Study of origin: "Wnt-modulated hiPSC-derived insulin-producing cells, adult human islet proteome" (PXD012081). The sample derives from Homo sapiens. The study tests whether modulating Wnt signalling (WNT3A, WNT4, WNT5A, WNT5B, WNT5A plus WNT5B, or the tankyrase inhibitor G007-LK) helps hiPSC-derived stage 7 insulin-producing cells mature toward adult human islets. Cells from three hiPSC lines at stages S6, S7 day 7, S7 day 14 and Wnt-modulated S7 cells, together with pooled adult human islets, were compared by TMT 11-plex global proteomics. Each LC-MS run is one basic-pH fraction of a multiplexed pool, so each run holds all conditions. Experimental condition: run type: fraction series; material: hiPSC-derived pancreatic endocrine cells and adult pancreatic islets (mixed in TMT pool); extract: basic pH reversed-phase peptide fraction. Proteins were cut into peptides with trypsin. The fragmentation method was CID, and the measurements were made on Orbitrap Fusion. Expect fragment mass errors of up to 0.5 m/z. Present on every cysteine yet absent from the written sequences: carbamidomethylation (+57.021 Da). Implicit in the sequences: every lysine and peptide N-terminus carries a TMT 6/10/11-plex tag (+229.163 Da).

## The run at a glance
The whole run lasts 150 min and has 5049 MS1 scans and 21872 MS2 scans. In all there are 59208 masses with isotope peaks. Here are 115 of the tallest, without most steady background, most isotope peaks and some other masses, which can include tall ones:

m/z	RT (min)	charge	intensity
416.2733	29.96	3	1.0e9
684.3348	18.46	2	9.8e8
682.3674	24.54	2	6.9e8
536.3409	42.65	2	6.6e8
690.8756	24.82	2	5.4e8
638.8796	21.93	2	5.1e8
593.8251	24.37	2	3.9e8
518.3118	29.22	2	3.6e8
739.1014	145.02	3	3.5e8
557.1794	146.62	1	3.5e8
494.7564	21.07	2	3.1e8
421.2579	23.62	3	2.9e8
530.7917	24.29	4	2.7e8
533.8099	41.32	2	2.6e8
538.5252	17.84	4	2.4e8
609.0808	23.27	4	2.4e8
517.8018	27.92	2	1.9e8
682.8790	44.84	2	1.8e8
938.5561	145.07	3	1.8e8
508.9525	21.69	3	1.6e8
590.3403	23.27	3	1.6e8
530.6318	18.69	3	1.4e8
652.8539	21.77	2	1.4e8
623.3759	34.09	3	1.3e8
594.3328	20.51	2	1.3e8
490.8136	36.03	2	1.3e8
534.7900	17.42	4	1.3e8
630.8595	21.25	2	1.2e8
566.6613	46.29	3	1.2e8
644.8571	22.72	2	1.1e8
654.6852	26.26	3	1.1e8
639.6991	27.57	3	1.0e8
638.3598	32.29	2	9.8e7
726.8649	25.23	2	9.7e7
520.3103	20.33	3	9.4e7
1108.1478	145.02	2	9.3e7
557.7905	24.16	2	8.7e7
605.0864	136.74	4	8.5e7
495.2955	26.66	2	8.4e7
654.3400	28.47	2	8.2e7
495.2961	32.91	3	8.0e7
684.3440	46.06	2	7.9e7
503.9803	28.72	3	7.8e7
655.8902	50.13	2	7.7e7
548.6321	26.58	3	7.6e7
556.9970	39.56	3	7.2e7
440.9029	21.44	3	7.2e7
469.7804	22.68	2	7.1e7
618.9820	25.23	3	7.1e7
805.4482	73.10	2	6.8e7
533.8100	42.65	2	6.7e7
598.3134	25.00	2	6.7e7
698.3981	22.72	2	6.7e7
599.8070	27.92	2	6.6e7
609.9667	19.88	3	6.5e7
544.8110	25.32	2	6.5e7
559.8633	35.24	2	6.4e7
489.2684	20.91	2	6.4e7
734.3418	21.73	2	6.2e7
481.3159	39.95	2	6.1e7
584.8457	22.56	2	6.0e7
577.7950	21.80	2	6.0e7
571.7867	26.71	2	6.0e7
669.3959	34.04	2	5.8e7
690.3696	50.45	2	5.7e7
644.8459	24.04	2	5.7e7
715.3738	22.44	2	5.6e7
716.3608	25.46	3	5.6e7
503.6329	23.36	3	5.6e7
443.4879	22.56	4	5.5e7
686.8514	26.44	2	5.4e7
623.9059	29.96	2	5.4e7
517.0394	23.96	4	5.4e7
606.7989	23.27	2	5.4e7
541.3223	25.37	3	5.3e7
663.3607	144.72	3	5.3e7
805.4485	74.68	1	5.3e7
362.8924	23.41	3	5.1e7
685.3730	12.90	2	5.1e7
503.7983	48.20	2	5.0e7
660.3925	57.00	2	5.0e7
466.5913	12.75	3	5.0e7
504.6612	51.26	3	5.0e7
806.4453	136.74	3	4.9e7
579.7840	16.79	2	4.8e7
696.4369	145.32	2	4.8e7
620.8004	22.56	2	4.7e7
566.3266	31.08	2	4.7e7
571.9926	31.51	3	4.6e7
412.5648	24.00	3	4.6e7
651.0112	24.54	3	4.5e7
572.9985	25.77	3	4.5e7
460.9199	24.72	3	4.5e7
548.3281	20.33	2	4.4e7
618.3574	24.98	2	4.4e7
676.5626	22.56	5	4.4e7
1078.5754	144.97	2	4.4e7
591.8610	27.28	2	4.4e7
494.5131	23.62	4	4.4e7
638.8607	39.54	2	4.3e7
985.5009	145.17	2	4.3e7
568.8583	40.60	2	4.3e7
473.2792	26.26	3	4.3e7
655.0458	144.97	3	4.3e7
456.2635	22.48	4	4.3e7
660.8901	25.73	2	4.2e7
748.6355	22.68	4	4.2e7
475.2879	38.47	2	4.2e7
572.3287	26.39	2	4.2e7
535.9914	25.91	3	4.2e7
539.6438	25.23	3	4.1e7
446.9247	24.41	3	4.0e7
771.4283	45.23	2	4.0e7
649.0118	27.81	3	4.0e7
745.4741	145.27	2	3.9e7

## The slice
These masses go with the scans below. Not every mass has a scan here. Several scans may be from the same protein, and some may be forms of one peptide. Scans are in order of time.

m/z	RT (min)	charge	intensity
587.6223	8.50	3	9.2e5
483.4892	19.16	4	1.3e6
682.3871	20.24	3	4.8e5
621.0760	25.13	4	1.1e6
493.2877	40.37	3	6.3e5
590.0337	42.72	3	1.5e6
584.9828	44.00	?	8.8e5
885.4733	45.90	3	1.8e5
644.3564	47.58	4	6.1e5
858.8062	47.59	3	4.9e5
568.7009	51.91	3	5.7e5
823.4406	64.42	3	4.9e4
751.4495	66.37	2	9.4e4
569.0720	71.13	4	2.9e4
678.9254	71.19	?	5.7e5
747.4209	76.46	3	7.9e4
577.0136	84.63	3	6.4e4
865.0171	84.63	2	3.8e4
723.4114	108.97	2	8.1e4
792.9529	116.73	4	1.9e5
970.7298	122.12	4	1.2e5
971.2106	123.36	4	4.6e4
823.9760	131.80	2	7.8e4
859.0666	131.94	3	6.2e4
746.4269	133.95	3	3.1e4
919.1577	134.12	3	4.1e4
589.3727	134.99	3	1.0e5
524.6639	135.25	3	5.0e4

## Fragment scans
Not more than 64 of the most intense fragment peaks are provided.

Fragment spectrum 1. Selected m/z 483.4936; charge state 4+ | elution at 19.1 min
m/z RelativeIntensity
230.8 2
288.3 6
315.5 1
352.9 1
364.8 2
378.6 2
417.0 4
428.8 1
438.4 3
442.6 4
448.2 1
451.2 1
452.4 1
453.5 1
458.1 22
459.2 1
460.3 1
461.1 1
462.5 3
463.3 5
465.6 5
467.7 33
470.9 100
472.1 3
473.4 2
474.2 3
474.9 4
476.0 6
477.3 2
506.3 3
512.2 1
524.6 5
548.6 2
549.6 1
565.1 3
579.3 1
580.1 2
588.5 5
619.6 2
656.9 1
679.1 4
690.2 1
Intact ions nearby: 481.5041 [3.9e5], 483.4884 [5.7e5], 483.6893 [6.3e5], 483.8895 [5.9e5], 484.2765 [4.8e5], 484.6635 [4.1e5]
What each peak is:
288.3,y4++
467.7,y7++
588.5,y9++
506.3,b2
679.1,b9++
Sequence: M[Oxidation]ELHQLTEEDRER 99%
Source protein: Nesprin-2 (SYNE2, Q8WXH0)

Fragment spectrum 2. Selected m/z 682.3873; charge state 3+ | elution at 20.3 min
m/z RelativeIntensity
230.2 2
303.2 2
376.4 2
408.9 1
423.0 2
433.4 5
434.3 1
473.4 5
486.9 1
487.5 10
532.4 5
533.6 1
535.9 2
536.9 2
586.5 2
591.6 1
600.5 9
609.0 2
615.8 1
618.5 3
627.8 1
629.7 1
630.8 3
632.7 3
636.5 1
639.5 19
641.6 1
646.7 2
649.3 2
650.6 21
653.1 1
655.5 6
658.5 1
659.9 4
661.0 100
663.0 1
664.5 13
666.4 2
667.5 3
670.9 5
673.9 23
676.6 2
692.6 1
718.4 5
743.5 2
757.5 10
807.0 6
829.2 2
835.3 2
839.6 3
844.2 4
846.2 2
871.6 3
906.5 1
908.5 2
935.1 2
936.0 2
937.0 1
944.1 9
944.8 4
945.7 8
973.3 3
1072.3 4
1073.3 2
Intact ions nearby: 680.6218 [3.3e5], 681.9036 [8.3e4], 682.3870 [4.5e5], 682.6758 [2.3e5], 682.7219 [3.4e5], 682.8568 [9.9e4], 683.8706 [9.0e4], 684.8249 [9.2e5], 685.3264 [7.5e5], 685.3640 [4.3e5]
What each peak is:
661.0,y4
718.4,y5
846.2,y6
1072.3,y8
536.9,y8++
973.3,b4
487.5,b4++
600.5,b6++
664.5,b7++
757.5,b9++
807.0,b10++
1073.3,y8 iso1
Sequence: EKQEPEQGEVGK 99%
Source protein: Solute carrier family 38 member 10 (SLC38A10, Q9HBR0)

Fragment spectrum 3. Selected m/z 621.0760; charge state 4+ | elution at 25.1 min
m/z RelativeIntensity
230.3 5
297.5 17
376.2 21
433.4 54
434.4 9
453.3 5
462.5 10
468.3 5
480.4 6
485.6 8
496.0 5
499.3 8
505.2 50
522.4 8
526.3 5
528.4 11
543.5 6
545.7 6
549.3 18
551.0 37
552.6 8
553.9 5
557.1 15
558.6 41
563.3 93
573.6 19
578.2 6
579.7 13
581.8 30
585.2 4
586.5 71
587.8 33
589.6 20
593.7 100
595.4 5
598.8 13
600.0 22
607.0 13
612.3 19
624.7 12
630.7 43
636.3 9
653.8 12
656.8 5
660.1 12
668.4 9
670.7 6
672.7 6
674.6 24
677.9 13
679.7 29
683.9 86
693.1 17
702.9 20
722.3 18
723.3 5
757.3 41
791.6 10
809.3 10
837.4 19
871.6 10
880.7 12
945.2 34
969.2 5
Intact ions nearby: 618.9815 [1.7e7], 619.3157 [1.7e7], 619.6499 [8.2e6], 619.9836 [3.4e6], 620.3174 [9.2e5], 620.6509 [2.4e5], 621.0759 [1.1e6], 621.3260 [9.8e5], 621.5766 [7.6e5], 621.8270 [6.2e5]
What each peak is:
376.2,y1
433.4,y2
297.5,y3++
722.3,y4
809.3,y5
485.6,y6++
549.3,y7++
679.7,y9++
668.4,y13+++
480.4,b2
693.1,b8++
757.3,b9++
505.2,b9+++
837.4,b10++
558.6,b10+++
880.7,b11++
587.8,b11+++
945.2,b12++
702.9,b14+++
871.6,b11-H2O++
462.5,b8+++ or b2-H2O
563.3,b6++ or b3-H2O
630.7,b12+++ or y8++
683.9,b13+++ or b8-H2O++
434.4,y2 iso1
723.3,y4 iso1
Sequence: IHTGEKPYQCSECGK 95%
Source protein: Zinc finger protein 260 (ZNF260, Q3ZCT1)

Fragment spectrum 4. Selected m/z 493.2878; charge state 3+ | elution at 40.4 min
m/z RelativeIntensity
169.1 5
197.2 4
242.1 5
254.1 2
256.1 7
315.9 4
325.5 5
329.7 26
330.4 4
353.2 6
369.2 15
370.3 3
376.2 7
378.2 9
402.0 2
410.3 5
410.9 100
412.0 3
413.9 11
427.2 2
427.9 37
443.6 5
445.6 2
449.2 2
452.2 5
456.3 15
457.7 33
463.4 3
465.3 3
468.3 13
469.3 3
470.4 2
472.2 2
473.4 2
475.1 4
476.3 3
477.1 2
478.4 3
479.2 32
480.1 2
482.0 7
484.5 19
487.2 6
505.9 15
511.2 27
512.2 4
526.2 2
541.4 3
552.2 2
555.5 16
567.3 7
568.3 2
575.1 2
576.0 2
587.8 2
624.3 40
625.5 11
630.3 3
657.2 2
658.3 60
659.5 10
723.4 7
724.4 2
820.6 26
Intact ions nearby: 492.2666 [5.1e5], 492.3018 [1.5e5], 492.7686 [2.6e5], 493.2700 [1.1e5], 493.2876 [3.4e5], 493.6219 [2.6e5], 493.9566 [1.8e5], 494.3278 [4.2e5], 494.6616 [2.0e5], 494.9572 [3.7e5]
What each peak is:
369.2,y3
468.3,y4
567.3,y5
624.3,y6
723.4,y7
820.6,y8
410.9,y8++
484.5,y9++
511.2,b3
256.1,b3++
658.3,b4
329.7,b4++
378.2,b5++
427.9,b6++
456.3,b7++
505.9,b8++
555.5,b9++
254.1,y2-H2O
370.3,y3 iso1
469.3,y4 iso1
512.2,b3 iso1
568.3,y5 iso1
724.4,y7 iso1
Sequence: GSHFPVGVVPPR 99%
Source protein: Pleckstrin homology domain-containing family A member 5 (PLEKHA5, Q9HAU0)

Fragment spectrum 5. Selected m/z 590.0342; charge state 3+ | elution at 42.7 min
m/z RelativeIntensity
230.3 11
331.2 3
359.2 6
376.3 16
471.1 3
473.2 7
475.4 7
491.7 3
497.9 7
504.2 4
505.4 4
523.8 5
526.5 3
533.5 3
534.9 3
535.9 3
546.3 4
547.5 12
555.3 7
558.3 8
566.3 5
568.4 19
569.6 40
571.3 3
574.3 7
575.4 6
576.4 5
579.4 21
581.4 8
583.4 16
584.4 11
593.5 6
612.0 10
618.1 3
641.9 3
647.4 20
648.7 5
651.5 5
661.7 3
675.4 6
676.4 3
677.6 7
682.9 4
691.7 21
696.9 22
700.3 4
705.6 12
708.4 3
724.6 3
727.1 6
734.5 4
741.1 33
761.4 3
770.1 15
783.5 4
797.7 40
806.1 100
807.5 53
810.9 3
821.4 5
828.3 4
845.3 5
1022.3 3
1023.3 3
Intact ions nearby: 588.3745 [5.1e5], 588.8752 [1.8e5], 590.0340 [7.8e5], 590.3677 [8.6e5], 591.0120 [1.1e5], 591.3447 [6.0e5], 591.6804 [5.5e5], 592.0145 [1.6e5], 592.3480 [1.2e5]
What each peak is:
583.4,y5
534.9,y7++
705.6,y10++
359.2,b1
473.2,b2
700.3,b4
593.5,b6++
641.9,b7++
691.7,b8++
741.1,b9++
797.7,b10++
568.4,b3-H2O
331.2,a1
558.3,a3
Sequence: ENINQKPVVLR 99%
Source protein: DnaJ homolog subfamily C member 13 (DNAJC13, O75165)

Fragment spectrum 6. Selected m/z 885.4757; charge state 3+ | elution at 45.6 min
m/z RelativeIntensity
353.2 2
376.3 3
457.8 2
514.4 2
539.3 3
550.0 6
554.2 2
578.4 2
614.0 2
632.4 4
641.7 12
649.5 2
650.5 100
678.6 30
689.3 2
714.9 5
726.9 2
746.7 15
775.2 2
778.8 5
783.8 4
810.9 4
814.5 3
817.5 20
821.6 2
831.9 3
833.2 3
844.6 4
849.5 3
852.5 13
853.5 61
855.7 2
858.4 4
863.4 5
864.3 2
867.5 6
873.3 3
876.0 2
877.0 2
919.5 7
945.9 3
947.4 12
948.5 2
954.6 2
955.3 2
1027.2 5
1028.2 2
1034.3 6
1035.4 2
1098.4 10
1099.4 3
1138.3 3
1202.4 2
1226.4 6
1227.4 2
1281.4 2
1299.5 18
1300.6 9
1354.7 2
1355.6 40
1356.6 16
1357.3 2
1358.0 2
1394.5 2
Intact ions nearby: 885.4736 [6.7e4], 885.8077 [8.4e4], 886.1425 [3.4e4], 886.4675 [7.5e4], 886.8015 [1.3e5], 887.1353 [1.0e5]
What each peak is:
376.3,y1
833.2,y6
947.4,y8
1034.3,y9
1202.4,y11
1299.5,y12
650.5,y12++
714.9,y13++
778.8,y14++
814.5,y15++
919.5,y17++
817.5,b6
1098.4,b9
1226.4,b10
1355.6,b11
678.6,b11++
810.9,b14++
873.3,y7-NH3
945.9,b18-H2O++
641.7,y12-NH3++ or y12-H2O++
948.5,y8 iso1
1035.4,y9 iso1
1099.4,b9 iso1
1227.4,b10 iso1
1300.6,y12 iso1
1356.6,b11 iso1
Sequence: ATASEQPLAQEPPASGGSPATTK 99%
Source protein: Ladinin-1 (LAD1, O00515)

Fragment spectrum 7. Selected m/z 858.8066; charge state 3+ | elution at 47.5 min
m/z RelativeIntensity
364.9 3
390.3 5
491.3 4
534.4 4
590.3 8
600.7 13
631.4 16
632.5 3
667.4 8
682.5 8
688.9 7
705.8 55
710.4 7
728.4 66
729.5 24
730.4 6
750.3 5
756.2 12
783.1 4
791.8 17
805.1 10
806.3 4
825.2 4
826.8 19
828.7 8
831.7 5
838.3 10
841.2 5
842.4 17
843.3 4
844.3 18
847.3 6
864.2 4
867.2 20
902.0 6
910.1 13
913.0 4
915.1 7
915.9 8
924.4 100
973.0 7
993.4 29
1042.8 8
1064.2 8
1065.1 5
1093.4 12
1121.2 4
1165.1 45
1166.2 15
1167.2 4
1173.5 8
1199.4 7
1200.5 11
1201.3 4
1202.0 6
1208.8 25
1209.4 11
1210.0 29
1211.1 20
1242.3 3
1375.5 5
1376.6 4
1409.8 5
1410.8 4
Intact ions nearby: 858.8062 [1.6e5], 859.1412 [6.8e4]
What each peak is:
534.4,y3
631.4,y4
728.4,y5
364.9,y5++
842.4,y6
600.7,y7++
1409.8,y9
705.8,y9++
756.2,y10++
791.8,y11++
913.0,y13++
1042.8,y15++
1093.4,y16++
390.3,b1
491.3,b2
590.3,b3
750.3,b4
864.2,b5
993.4,b6
1375.5,b10
867.2,b11++
924.4,b12++
710.4,y5-H2O
632.5,y4 iso1
729.5,y5 iso1
843.3,y6 iso1
1376.6,b10 iso1
1410.8,y9 iso1
Sequence: CTVCNEATPIKNPPTGK 99%
Source protein: Type 2 phosphatidylinositol 4,5-bisphosphate 4-phosphatase (PIP4P2, Q8N4L2)

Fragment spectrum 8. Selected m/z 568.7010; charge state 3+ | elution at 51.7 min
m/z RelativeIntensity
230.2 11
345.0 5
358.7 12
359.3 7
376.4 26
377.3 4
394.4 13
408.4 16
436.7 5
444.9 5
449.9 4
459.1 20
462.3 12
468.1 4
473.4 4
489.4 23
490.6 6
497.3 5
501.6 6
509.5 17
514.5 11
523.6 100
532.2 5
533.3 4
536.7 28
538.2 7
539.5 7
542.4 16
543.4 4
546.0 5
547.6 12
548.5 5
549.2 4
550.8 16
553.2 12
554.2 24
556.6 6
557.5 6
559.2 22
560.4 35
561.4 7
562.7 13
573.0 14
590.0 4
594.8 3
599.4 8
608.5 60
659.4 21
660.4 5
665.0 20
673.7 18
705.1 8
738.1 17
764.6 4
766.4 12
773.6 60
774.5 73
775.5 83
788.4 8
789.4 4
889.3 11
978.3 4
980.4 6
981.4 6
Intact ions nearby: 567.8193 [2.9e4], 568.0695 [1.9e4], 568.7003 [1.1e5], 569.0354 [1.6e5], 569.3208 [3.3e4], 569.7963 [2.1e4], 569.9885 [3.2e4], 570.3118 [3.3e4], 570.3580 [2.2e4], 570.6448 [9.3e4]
What each peak is:
376.4,y1
489.4,y2
560.4,y3
659.4,y4
788.4,y5
673.7,y8++
358.7,b2++
408.4,b3++
459.1,b4++
523.6,b5++
573.0,b6++
608.5,b7++
542.4,y3-H2O
514.5,b5-H2O++
599.4,b7-H2O++
562.7,parent-H2O+++
377.3,y1 iso1
561.4,y3 iso1
660.4,y4 iso1
789.4,y5 iso1
Sequence: EKVTEVALK 99%
Source protein: A-kinase anchor protein 12 (AKAP12, Q02952)

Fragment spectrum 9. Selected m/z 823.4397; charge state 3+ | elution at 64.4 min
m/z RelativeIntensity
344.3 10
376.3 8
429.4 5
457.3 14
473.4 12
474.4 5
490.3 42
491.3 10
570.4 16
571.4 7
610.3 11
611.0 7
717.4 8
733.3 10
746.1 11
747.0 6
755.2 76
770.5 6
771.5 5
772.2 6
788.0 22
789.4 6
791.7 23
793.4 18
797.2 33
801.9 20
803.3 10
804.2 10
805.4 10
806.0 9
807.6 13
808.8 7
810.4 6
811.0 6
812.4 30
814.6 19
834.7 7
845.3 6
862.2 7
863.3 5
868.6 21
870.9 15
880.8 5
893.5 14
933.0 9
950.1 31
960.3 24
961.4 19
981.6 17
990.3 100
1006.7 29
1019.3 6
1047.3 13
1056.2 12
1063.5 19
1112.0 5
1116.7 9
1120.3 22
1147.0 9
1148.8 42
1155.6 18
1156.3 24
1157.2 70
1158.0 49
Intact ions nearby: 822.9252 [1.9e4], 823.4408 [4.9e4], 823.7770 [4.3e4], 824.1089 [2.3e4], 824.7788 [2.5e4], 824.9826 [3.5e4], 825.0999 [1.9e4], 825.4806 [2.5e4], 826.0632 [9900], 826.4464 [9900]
What each peak is:
376.3,y1
490.3,y2
733.3,y4
862.2,y5
610.3,y6++
755.2,y8++
812.4,y9++
950.1,y11++
1006.7,y12++
1063.5,y13++
344.3,b1
457.3,b2
570.4,b3
717.4,b4
960.3,b6
1120.3,b7
868.6,b10++
990.3,b12++
1047.3,b13++
491.3,y2 iso1
571.4,b3 iso1
863.3,y5 iso1
Sequence: NLLFQDCEKEQDNK 99%
Source protein: Cytoskeleton-associated protein 2 (CKAP2, Q8WWK9)

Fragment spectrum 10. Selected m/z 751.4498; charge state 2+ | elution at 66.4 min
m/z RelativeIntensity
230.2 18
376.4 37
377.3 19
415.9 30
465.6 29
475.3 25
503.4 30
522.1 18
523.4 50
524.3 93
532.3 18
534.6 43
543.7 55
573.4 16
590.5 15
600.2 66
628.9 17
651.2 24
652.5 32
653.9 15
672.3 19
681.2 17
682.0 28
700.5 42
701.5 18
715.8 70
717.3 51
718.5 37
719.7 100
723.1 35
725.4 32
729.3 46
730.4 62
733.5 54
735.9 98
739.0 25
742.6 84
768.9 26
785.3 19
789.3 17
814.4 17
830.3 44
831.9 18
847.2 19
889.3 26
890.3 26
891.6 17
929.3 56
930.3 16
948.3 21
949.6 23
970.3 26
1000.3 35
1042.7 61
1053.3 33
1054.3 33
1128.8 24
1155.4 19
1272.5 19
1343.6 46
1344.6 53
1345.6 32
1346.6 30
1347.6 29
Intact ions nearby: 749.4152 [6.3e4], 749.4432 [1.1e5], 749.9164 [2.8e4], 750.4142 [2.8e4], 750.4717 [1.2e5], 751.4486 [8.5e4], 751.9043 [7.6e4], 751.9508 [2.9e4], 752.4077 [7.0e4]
What each peak is:
573.4,y5
672.3,y6
785.3,y7
1128.8,y11
532.3,b4
717.3,b6
830.3,b7
929.3,b8
1042.7,b9
1155.4,b10
742.6,parent-H2O++
930.3,b8 iso1
Sequence: GSSAGQLVLITAR 99%
Source protein: Insulin-like growth factor-binding protein 3 receptor (TMEM219, Q86XT9)

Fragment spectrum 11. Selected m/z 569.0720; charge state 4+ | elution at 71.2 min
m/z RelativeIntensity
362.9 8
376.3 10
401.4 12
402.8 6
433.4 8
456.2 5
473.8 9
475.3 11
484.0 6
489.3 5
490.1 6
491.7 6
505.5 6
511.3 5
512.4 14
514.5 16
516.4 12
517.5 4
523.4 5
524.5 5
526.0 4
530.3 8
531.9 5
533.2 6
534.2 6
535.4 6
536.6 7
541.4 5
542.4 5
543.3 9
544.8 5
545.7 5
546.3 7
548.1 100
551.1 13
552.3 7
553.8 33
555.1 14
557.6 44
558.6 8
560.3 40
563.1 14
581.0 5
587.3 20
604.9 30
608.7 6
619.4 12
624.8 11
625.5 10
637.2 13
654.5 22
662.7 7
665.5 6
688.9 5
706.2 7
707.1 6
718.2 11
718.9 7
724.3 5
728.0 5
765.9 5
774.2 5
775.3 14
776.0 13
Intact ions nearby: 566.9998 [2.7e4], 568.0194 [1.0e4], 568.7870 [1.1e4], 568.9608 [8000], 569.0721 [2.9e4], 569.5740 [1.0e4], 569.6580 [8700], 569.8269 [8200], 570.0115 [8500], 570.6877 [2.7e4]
What each peak is:
401.4,y3
516.4,y4
587.3,y5
604.9,b6++
654.5,y11++ or b7++
517.5,y4 iso1
Sequence: EKYSELVQNHADLLR 99%
Source protein: Huntingtin-interacting protein 1 (HIP1, O00291)

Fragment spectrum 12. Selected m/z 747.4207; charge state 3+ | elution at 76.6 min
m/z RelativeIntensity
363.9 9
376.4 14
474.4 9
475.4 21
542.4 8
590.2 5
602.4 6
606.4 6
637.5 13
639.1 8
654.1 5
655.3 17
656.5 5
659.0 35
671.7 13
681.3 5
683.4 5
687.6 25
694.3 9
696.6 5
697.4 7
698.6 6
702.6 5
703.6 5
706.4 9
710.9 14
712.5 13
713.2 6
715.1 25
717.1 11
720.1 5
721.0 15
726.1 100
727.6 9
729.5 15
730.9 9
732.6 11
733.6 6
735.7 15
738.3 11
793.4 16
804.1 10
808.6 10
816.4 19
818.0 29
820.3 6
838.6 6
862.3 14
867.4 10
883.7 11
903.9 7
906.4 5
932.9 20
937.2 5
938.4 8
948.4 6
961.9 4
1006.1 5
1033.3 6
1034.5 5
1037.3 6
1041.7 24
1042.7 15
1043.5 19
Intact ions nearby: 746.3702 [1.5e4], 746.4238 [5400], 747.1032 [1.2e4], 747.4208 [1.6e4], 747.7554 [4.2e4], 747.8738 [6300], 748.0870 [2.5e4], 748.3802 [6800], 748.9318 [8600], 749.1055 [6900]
What each peak is:
726.1,y4
363.9,y4++
1043.5,y7
602.4,y8++
687.6,y10++
793.4,y12++
906.4,y14++
542.4,b3
655.3,b4
867.4,b6
938.4,b7
656.5,b4 iso1
Sequence: AQLLPDAVCTSEPKPR 99%
Source protein: A disintegrin and metalloproteinase with thrombospondin motifs 16 (ADAMTS16, Q8TE57)

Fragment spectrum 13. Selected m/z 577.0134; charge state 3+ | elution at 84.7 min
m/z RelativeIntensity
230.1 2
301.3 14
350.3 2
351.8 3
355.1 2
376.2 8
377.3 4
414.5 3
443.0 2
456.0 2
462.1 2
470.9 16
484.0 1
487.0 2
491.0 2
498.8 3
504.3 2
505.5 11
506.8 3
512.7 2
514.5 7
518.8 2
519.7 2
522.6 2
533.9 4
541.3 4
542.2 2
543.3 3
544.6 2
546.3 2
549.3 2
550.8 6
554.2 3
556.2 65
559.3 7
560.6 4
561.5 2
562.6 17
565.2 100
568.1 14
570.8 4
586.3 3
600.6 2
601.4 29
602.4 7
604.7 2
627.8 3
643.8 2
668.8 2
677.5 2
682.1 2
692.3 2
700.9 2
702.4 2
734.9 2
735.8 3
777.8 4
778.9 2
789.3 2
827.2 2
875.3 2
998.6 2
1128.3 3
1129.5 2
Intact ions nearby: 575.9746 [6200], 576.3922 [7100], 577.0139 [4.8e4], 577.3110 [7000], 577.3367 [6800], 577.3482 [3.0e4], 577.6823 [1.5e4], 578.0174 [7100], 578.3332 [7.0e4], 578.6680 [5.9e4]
What each peak is:
376.2,y1
601.4,y3
702.4,y4
351.8,y4++
586.3,b4
470.9,b7++
514.5,b8++
565.2,b9++
568.1,b4-H2O
505.5,b8-H2O++
556.2,b9-H2O++
301.3,y3++ or a1
602.4,y3 iso1
Sequence: VAADLQLSTPQK 99%
Source protein: Zinc finger protein 644 (ZNF644, Q9H582)

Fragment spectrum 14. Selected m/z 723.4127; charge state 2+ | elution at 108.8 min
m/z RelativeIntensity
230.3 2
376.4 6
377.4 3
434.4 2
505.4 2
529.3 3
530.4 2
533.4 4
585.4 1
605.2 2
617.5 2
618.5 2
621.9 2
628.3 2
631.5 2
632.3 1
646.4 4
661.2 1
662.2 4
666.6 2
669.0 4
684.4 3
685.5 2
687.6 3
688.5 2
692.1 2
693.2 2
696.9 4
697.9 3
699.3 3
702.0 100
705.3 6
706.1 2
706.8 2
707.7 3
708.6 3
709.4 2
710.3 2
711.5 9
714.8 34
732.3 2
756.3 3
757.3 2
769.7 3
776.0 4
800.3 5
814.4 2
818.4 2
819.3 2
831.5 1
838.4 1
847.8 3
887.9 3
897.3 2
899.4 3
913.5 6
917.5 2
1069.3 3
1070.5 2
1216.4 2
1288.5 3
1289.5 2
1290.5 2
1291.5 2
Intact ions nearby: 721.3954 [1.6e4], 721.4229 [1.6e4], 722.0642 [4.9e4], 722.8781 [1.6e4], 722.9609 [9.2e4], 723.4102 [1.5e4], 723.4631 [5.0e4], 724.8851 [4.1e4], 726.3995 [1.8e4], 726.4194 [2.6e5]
What each peak is:
529.3,y4
913.5,y8
434.4,b2
533.4,b3
646.4,b4
818.4,b6
917.5,b7
711.5,y6-H2O
699.3,b5-H2O
714.8,parent-H2O++
Sequence: FGVLATVPCPR 99%
Source protein: Cadherin EGF LAG seven-pass G-type receptor 3 (CELSR3, Q9NYQ7)

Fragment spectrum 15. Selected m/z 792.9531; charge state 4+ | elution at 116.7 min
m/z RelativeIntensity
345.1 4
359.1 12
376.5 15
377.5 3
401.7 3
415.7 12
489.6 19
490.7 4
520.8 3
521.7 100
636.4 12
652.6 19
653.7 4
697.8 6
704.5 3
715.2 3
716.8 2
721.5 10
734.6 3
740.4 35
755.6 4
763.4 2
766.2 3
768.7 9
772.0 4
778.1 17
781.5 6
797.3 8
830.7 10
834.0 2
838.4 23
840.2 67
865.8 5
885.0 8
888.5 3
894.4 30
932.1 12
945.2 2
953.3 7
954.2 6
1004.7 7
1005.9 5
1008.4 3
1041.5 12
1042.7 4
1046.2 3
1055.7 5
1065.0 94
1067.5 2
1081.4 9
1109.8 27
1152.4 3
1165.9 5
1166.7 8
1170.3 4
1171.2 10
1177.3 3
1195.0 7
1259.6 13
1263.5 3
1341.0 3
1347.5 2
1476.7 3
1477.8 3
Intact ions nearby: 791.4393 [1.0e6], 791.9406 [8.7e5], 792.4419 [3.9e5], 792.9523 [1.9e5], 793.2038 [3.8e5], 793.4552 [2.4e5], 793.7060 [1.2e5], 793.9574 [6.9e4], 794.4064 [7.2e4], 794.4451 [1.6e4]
What each peak is:
376.5,y1
489.6,y2
652.6,y3
781.5,y4
838.4,y5
1166.7,y9
830.7,y14++
1065.0,y18++
359.1,b2++
415.7,b3++
521.7,b5++
755.6,b9++
636.4,b13+++
1081.4,b16++
721.5,b16+++
1109.8,b17++
740.4,b17+++
778.1,b18+++
1195.0,b19++
1259.6,b20++
840.2,b20+++
1341.0,b21++
894.4,b21+++
932.1,b22+++
377.5,y1 iso1
490.7,y2 iso1
653.7,y3 iso1
Sequence: KELPDPSQRPLGEPSAGLGEYLK 99%
Source protein: Chromobox protein homolog 8 (CBX8, Q9HC52)

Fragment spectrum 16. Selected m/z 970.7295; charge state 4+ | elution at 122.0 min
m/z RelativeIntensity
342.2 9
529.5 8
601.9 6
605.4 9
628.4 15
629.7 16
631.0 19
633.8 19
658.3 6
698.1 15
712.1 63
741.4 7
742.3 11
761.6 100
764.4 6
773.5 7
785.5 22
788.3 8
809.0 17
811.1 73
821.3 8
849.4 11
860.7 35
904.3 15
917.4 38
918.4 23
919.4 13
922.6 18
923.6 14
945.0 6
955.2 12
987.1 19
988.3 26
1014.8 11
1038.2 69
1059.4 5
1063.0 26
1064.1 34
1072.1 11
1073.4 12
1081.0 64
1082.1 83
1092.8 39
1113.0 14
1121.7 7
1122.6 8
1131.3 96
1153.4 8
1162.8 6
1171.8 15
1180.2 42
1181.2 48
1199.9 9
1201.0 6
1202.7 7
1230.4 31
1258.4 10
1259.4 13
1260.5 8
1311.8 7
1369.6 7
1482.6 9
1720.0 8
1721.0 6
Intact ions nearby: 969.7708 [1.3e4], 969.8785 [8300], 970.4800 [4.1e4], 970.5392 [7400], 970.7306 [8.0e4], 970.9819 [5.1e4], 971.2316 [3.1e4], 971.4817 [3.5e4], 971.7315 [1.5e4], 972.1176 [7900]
What each peak is: -
Sequence: no reliable match

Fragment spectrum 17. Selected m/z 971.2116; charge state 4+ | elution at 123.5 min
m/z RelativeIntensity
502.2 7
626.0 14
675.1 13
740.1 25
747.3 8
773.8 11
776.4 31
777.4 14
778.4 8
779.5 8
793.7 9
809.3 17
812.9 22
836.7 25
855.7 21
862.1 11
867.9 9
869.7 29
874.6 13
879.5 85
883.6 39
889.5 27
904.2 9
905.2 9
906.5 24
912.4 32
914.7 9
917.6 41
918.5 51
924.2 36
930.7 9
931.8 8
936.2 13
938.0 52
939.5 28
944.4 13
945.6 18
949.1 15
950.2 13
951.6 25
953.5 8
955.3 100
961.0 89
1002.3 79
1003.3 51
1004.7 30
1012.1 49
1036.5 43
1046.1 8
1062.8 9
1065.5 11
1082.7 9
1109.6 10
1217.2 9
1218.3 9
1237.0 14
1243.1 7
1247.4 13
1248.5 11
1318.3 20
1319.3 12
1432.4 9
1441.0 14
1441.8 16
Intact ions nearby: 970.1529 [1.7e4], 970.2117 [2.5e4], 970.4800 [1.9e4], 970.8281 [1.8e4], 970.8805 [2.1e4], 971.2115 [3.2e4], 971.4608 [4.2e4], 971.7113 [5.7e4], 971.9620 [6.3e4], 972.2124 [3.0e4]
What each peak is:
776.4,y7
1002.3,y9
502.2,y9++
1217.2,y11
1318.3,y12
930.7,y17++
1004.7,y18++
1046.1,y25+++
747.3,b4
862.1,b5
812.9,b9++
938.0,b11++
1109.6,b14++
740.1,b14+++
1441.0,b20++
961.0,b20+++
777.4,y7 iso1
1003.3,y9 iso1
1319.3,y12 iso1
Sequence: ELCDDEKEFIHFPVCEGTSQPEPSCSAVR 99%
Source protein: Myb/SANT-like DNA-binding domain-containing protein 3 (MSANTD3, Q96H12)

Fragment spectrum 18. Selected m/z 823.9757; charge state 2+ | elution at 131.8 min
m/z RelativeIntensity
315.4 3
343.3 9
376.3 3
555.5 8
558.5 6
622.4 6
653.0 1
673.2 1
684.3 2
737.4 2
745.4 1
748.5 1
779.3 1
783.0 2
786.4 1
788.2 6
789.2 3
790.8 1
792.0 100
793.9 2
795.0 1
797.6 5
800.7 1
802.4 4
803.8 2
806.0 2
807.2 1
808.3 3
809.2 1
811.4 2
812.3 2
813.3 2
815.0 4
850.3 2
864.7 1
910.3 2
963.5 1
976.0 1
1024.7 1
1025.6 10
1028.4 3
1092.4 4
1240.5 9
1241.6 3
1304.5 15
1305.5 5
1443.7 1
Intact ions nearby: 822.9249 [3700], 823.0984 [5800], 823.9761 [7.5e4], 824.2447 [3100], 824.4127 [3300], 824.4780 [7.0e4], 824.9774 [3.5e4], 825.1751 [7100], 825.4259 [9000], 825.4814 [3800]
What each peak is:
376.3,y1
622.4,y3
1304.5,y9
343.3,b1
555.5,b3
797.6,b5
1025.6,b7
315.4,a1
815.0,parent-H2O++
1305.5,y9 iso1
Sequence: IPDEIIDM[Oxidation]VK 99%
Source protein: U6 snRNA-associated Sm-like protein LSm4 (LSM4, Q9Y4Z0)

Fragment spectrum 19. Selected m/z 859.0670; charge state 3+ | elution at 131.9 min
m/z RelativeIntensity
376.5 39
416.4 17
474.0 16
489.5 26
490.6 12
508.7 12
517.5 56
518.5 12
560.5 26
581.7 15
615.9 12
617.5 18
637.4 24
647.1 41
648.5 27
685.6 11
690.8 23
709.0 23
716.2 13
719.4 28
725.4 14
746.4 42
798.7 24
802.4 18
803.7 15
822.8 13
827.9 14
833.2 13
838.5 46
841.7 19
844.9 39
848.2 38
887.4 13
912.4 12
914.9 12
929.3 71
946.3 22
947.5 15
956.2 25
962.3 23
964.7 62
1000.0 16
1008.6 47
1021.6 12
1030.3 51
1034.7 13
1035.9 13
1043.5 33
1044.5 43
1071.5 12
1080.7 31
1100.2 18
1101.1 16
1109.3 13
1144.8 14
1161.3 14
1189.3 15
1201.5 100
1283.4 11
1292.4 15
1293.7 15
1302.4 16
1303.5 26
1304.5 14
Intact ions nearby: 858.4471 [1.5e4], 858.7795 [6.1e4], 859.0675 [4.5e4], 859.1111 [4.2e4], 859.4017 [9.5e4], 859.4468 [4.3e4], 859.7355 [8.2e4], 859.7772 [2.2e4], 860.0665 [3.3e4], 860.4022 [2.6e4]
What each peak is:
416.4,y3
517.5,y4
648.5,y5
719.4,y6
848.2,y7
962.3,y8
1044.5,y18++
1109.3,y19++
617.5,b3
746.4,b4
929.3,b14++
964.7,b15++
1030.3,b16++
1080.7,b17++
1144.8,b18++
1201.5,b19++
1071.5,b17-H2O++
518.5,y4 iso1
Sequence: EEEELSSQMSSFNEAMTQIR 99%
Source protein: Kinesin-like protein KIF2C (KIF2C, Q99661)

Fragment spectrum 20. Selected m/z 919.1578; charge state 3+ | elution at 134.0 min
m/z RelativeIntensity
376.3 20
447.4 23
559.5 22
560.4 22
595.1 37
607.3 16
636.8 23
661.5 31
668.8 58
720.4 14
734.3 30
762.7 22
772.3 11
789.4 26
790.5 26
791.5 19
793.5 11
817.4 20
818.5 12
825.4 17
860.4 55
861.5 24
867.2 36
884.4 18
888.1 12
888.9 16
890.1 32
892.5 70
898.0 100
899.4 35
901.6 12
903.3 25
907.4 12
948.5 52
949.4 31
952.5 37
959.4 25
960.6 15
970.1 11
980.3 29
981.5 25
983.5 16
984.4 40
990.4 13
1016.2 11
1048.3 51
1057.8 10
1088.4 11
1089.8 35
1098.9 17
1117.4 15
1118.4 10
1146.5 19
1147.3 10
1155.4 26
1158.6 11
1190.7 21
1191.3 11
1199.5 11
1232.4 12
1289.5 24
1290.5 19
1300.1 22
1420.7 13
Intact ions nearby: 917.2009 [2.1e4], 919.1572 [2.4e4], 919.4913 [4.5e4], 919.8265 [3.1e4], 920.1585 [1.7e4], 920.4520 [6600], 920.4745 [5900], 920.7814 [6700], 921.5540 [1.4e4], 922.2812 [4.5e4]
What each peak is:
376.3,y1
447.4,y2
661.5,y4
789.4,y5
860.4,y6
959.4,y7
1088.4,y8
1232.4,y10
1289.5,y11
1420.7,y12
970.1,y16++
607.3,b3
817.4,b5
980.3,b6
1117.4,b7
559.5,b7++
595.1,b8++
668.8,b9++
734.3,b10++
762.7,b11++
899.4,b14++
948.5,b15++
984.4,b16++
1048.3,b17++
1155.4,b19++
1190.7,b20++
772.3,y5-NH3
1158.6,y9-NH3
825.4,b13-H2O++
818.5,b5 iso1
861.5,y6 iso1
1118.4,b7 iso1
1290.5,y11 iso1
Sequence: YTLPLYHAM[Oxidation]MGGSEVAQTLAK 85% or YTLPLYHAMM[Oxidation]GGSEVAQTLAK 15%
Source protein: Aminopeptidase B (RNPEP, Q9H4A4)

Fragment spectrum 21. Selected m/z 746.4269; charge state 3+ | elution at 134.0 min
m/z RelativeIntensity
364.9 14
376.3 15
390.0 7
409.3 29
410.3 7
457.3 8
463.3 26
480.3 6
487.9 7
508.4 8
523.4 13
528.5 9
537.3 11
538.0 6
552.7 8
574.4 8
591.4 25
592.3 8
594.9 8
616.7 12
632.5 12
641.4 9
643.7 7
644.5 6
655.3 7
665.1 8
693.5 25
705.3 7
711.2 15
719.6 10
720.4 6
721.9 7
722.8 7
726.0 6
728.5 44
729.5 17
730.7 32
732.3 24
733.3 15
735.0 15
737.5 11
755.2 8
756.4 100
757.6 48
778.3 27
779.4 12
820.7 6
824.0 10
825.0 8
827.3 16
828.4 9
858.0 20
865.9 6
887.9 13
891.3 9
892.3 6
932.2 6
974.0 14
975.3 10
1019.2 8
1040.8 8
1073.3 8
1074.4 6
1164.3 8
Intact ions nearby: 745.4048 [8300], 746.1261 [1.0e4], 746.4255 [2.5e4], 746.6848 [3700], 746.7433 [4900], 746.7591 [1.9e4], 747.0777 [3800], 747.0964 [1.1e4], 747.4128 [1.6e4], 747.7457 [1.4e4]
What each peak is:
376.3,y1
463.3,y2
591.4,y3
728.5,y4
364.9,y4++
487.9,y6++
537.3,y7++
594.9,y8++
644.5,y9++
891.3,y14++
457.3,b3
641.4,b5
756.4,b6
632.5,b11++
824.0,b14++
887.9,b15++
592.3,y3 iso1
729.5,y4 iso1
Sequence: AGVALDPPVDVFVHQSK 99%
Source protein: Protein lin-28 homolog A (LIN28A, Q9H9Z2)

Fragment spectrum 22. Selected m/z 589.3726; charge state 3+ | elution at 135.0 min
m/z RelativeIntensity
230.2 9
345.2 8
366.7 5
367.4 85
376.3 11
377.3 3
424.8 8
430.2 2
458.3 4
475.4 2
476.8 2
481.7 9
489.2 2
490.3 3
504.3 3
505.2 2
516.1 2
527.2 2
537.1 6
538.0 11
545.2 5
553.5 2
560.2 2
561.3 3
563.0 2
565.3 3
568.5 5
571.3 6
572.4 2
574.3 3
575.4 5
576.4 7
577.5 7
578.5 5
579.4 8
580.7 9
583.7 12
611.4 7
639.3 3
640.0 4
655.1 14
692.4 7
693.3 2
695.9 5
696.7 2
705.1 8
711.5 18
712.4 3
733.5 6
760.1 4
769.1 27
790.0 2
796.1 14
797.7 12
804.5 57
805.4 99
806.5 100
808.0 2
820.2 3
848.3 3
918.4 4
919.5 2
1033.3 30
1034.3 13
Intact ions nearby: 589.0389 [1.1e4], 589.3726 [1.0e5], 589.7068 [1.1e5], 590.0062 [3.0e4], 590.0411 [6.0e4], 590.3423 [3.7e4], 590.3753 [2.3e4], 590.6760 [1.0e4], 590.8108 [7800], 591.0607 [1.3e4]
What each peak is:
376.3,y1
733.5,y2
367.4,y2++
424.8,y3++
481.7,y4++
538.0,y5++
611.4,y6++
655.1,y7++
711.5,y8++
345.2,b1
458.3,b2
545.2,b3
692.4,b4
805.4,b5
918.4,b6
695.9,b8++
583.7,parent-H2O+++
377.3,y1 iso1
693.3,b4 iso1
919.5,b6 iso1
Sequence: DLSFLLDKK 99%
Source protein: Lysine-specific demethylase PHF2 (PHF2, O75151)

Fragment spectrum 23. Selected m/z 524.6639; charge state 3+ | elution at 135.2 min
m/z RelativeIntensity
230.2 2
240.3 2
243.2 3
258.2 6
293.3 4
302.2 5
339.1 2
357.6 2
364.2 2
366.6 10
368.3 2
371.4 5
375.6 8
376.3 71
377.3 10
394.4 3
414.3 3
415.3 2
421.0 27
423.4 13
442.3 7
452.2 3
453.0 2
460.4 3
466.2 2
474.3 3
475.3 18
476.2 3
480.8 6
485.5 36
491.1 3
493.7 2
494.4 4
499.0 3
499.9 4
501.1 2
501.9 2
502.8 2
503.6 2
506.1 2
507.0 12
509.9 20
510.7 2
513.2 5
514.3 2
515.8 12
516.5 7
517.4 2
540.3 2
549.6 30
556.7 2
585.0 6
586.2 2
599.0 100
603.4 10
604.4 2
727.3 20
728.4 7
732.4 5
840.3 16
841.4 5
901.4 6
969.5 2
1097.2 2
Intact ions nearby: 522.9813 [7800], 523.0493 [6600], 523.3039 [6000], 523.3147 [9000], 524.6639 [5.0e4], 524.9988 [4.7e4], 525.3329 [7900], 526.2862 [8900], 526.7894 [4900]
What each peak is:
376.3,y1
475.3,y2
603.4,y3
302.2,y3++
732.4,y4
423.4,y5++
442.3,b2
727.3,b5
421.0,b6++
969.5,b7
485.5,b7++
549.6,b8++
599.0,b9++
377.3,y1 iso1
476.2,y2 iso1
604.4,y3 iso1
728.4,b5 iso1
Sequence: IVDAVIEQVK 99%
Source protein: A-kinase anchor protein 13 (AKAP13, Q12802)

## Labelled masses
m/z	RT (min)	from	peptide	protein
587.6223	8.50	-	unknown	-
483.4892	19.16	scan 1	M[Oxidation]ELHQLTEEDRER	SYNE2
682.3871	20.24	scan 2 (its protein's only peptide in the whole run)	EKQEPEQGEVGK	SLC38A10 (rests on one peptide)
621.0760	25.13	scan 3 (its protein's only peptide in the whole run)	IHTGEKPYQCSECGK	ZNF260 (rests on one peptide)
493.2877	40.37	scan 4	GSHFPVGVVPPR	PLEKHA5
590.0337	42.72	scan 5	ENINQKPVVLR	DNAJC13
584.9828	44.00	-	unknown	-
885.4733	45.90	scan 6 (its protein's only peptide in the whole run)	ATASEQPLAQEPPASGGSPATTK	LAD1 (rests on one peptide)
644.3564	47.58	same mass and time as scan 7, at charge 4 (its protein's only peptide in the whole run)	CTVCNEATPIKNPPTGK	PIP4P2 (rests on one peptide)
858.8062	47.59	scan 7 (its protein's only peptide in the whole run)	CTVCNEATPIKNPPTGK	PIP4P2 (rests on one peptide)
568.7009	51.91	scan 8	EKVTEVALK	AKAP12
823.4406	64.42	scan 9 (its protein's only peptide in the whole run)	NLLFQDCEKEQDNK	CKAP2 (rests on one peptide)
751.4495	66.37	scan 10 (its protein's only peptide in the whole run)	GSSAGQLVLITAR	TMEM219 (rests on one peptide)
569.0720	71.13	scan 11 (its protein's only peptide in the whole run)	EKYSELVQNHADLLR	HIP1 (rests on one peptide)
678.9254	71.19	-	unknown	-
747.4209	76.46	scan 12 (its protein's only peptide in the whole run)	AQLLPDAVCTSEPKPR	ADAMTS16 (rests on one peptide)
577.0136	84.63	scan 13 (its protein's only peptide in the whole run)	VAADLQLSTPQK	ZNF644 (rests on one peptide)
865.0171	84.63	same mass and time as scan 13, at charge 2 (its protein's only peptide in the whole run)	VAADLQLSTPQK	ZNF644 (rests on one peptide)
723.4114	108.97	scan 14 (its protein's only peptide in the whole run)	FGVLATVPCPR	CELSR3 (rests on one peptide)
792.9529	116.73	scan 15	KELPDPSQRPLGEPSAGLGEYLK	CBX8
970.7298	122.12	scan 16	unknown	-
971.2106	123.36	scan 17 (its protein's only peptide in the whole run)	ELCDDEKEFIHFPVCEGTSQPEPSCSAVR	MSANTD3 (rests on one peptide)
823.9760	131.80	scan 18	IPDEIIDM[Oxidation]VK	LSM4
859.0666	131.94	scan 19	EEEELSSQMSSFNEAMTQIR	KIF2C
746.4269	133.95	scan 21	AGVALDPPVDVFVHQSK	LIN28A
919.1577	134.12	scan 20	YTLPLYHAM[Oxidation]MGGSEVAQTLAK (site uncertain)	RNPEP
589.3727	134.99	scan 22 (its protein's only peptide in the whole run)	DLSFLLDKK	PHF2 (rests on one peptide)
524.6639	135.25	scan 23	IVDAVIEQVK	AKAP13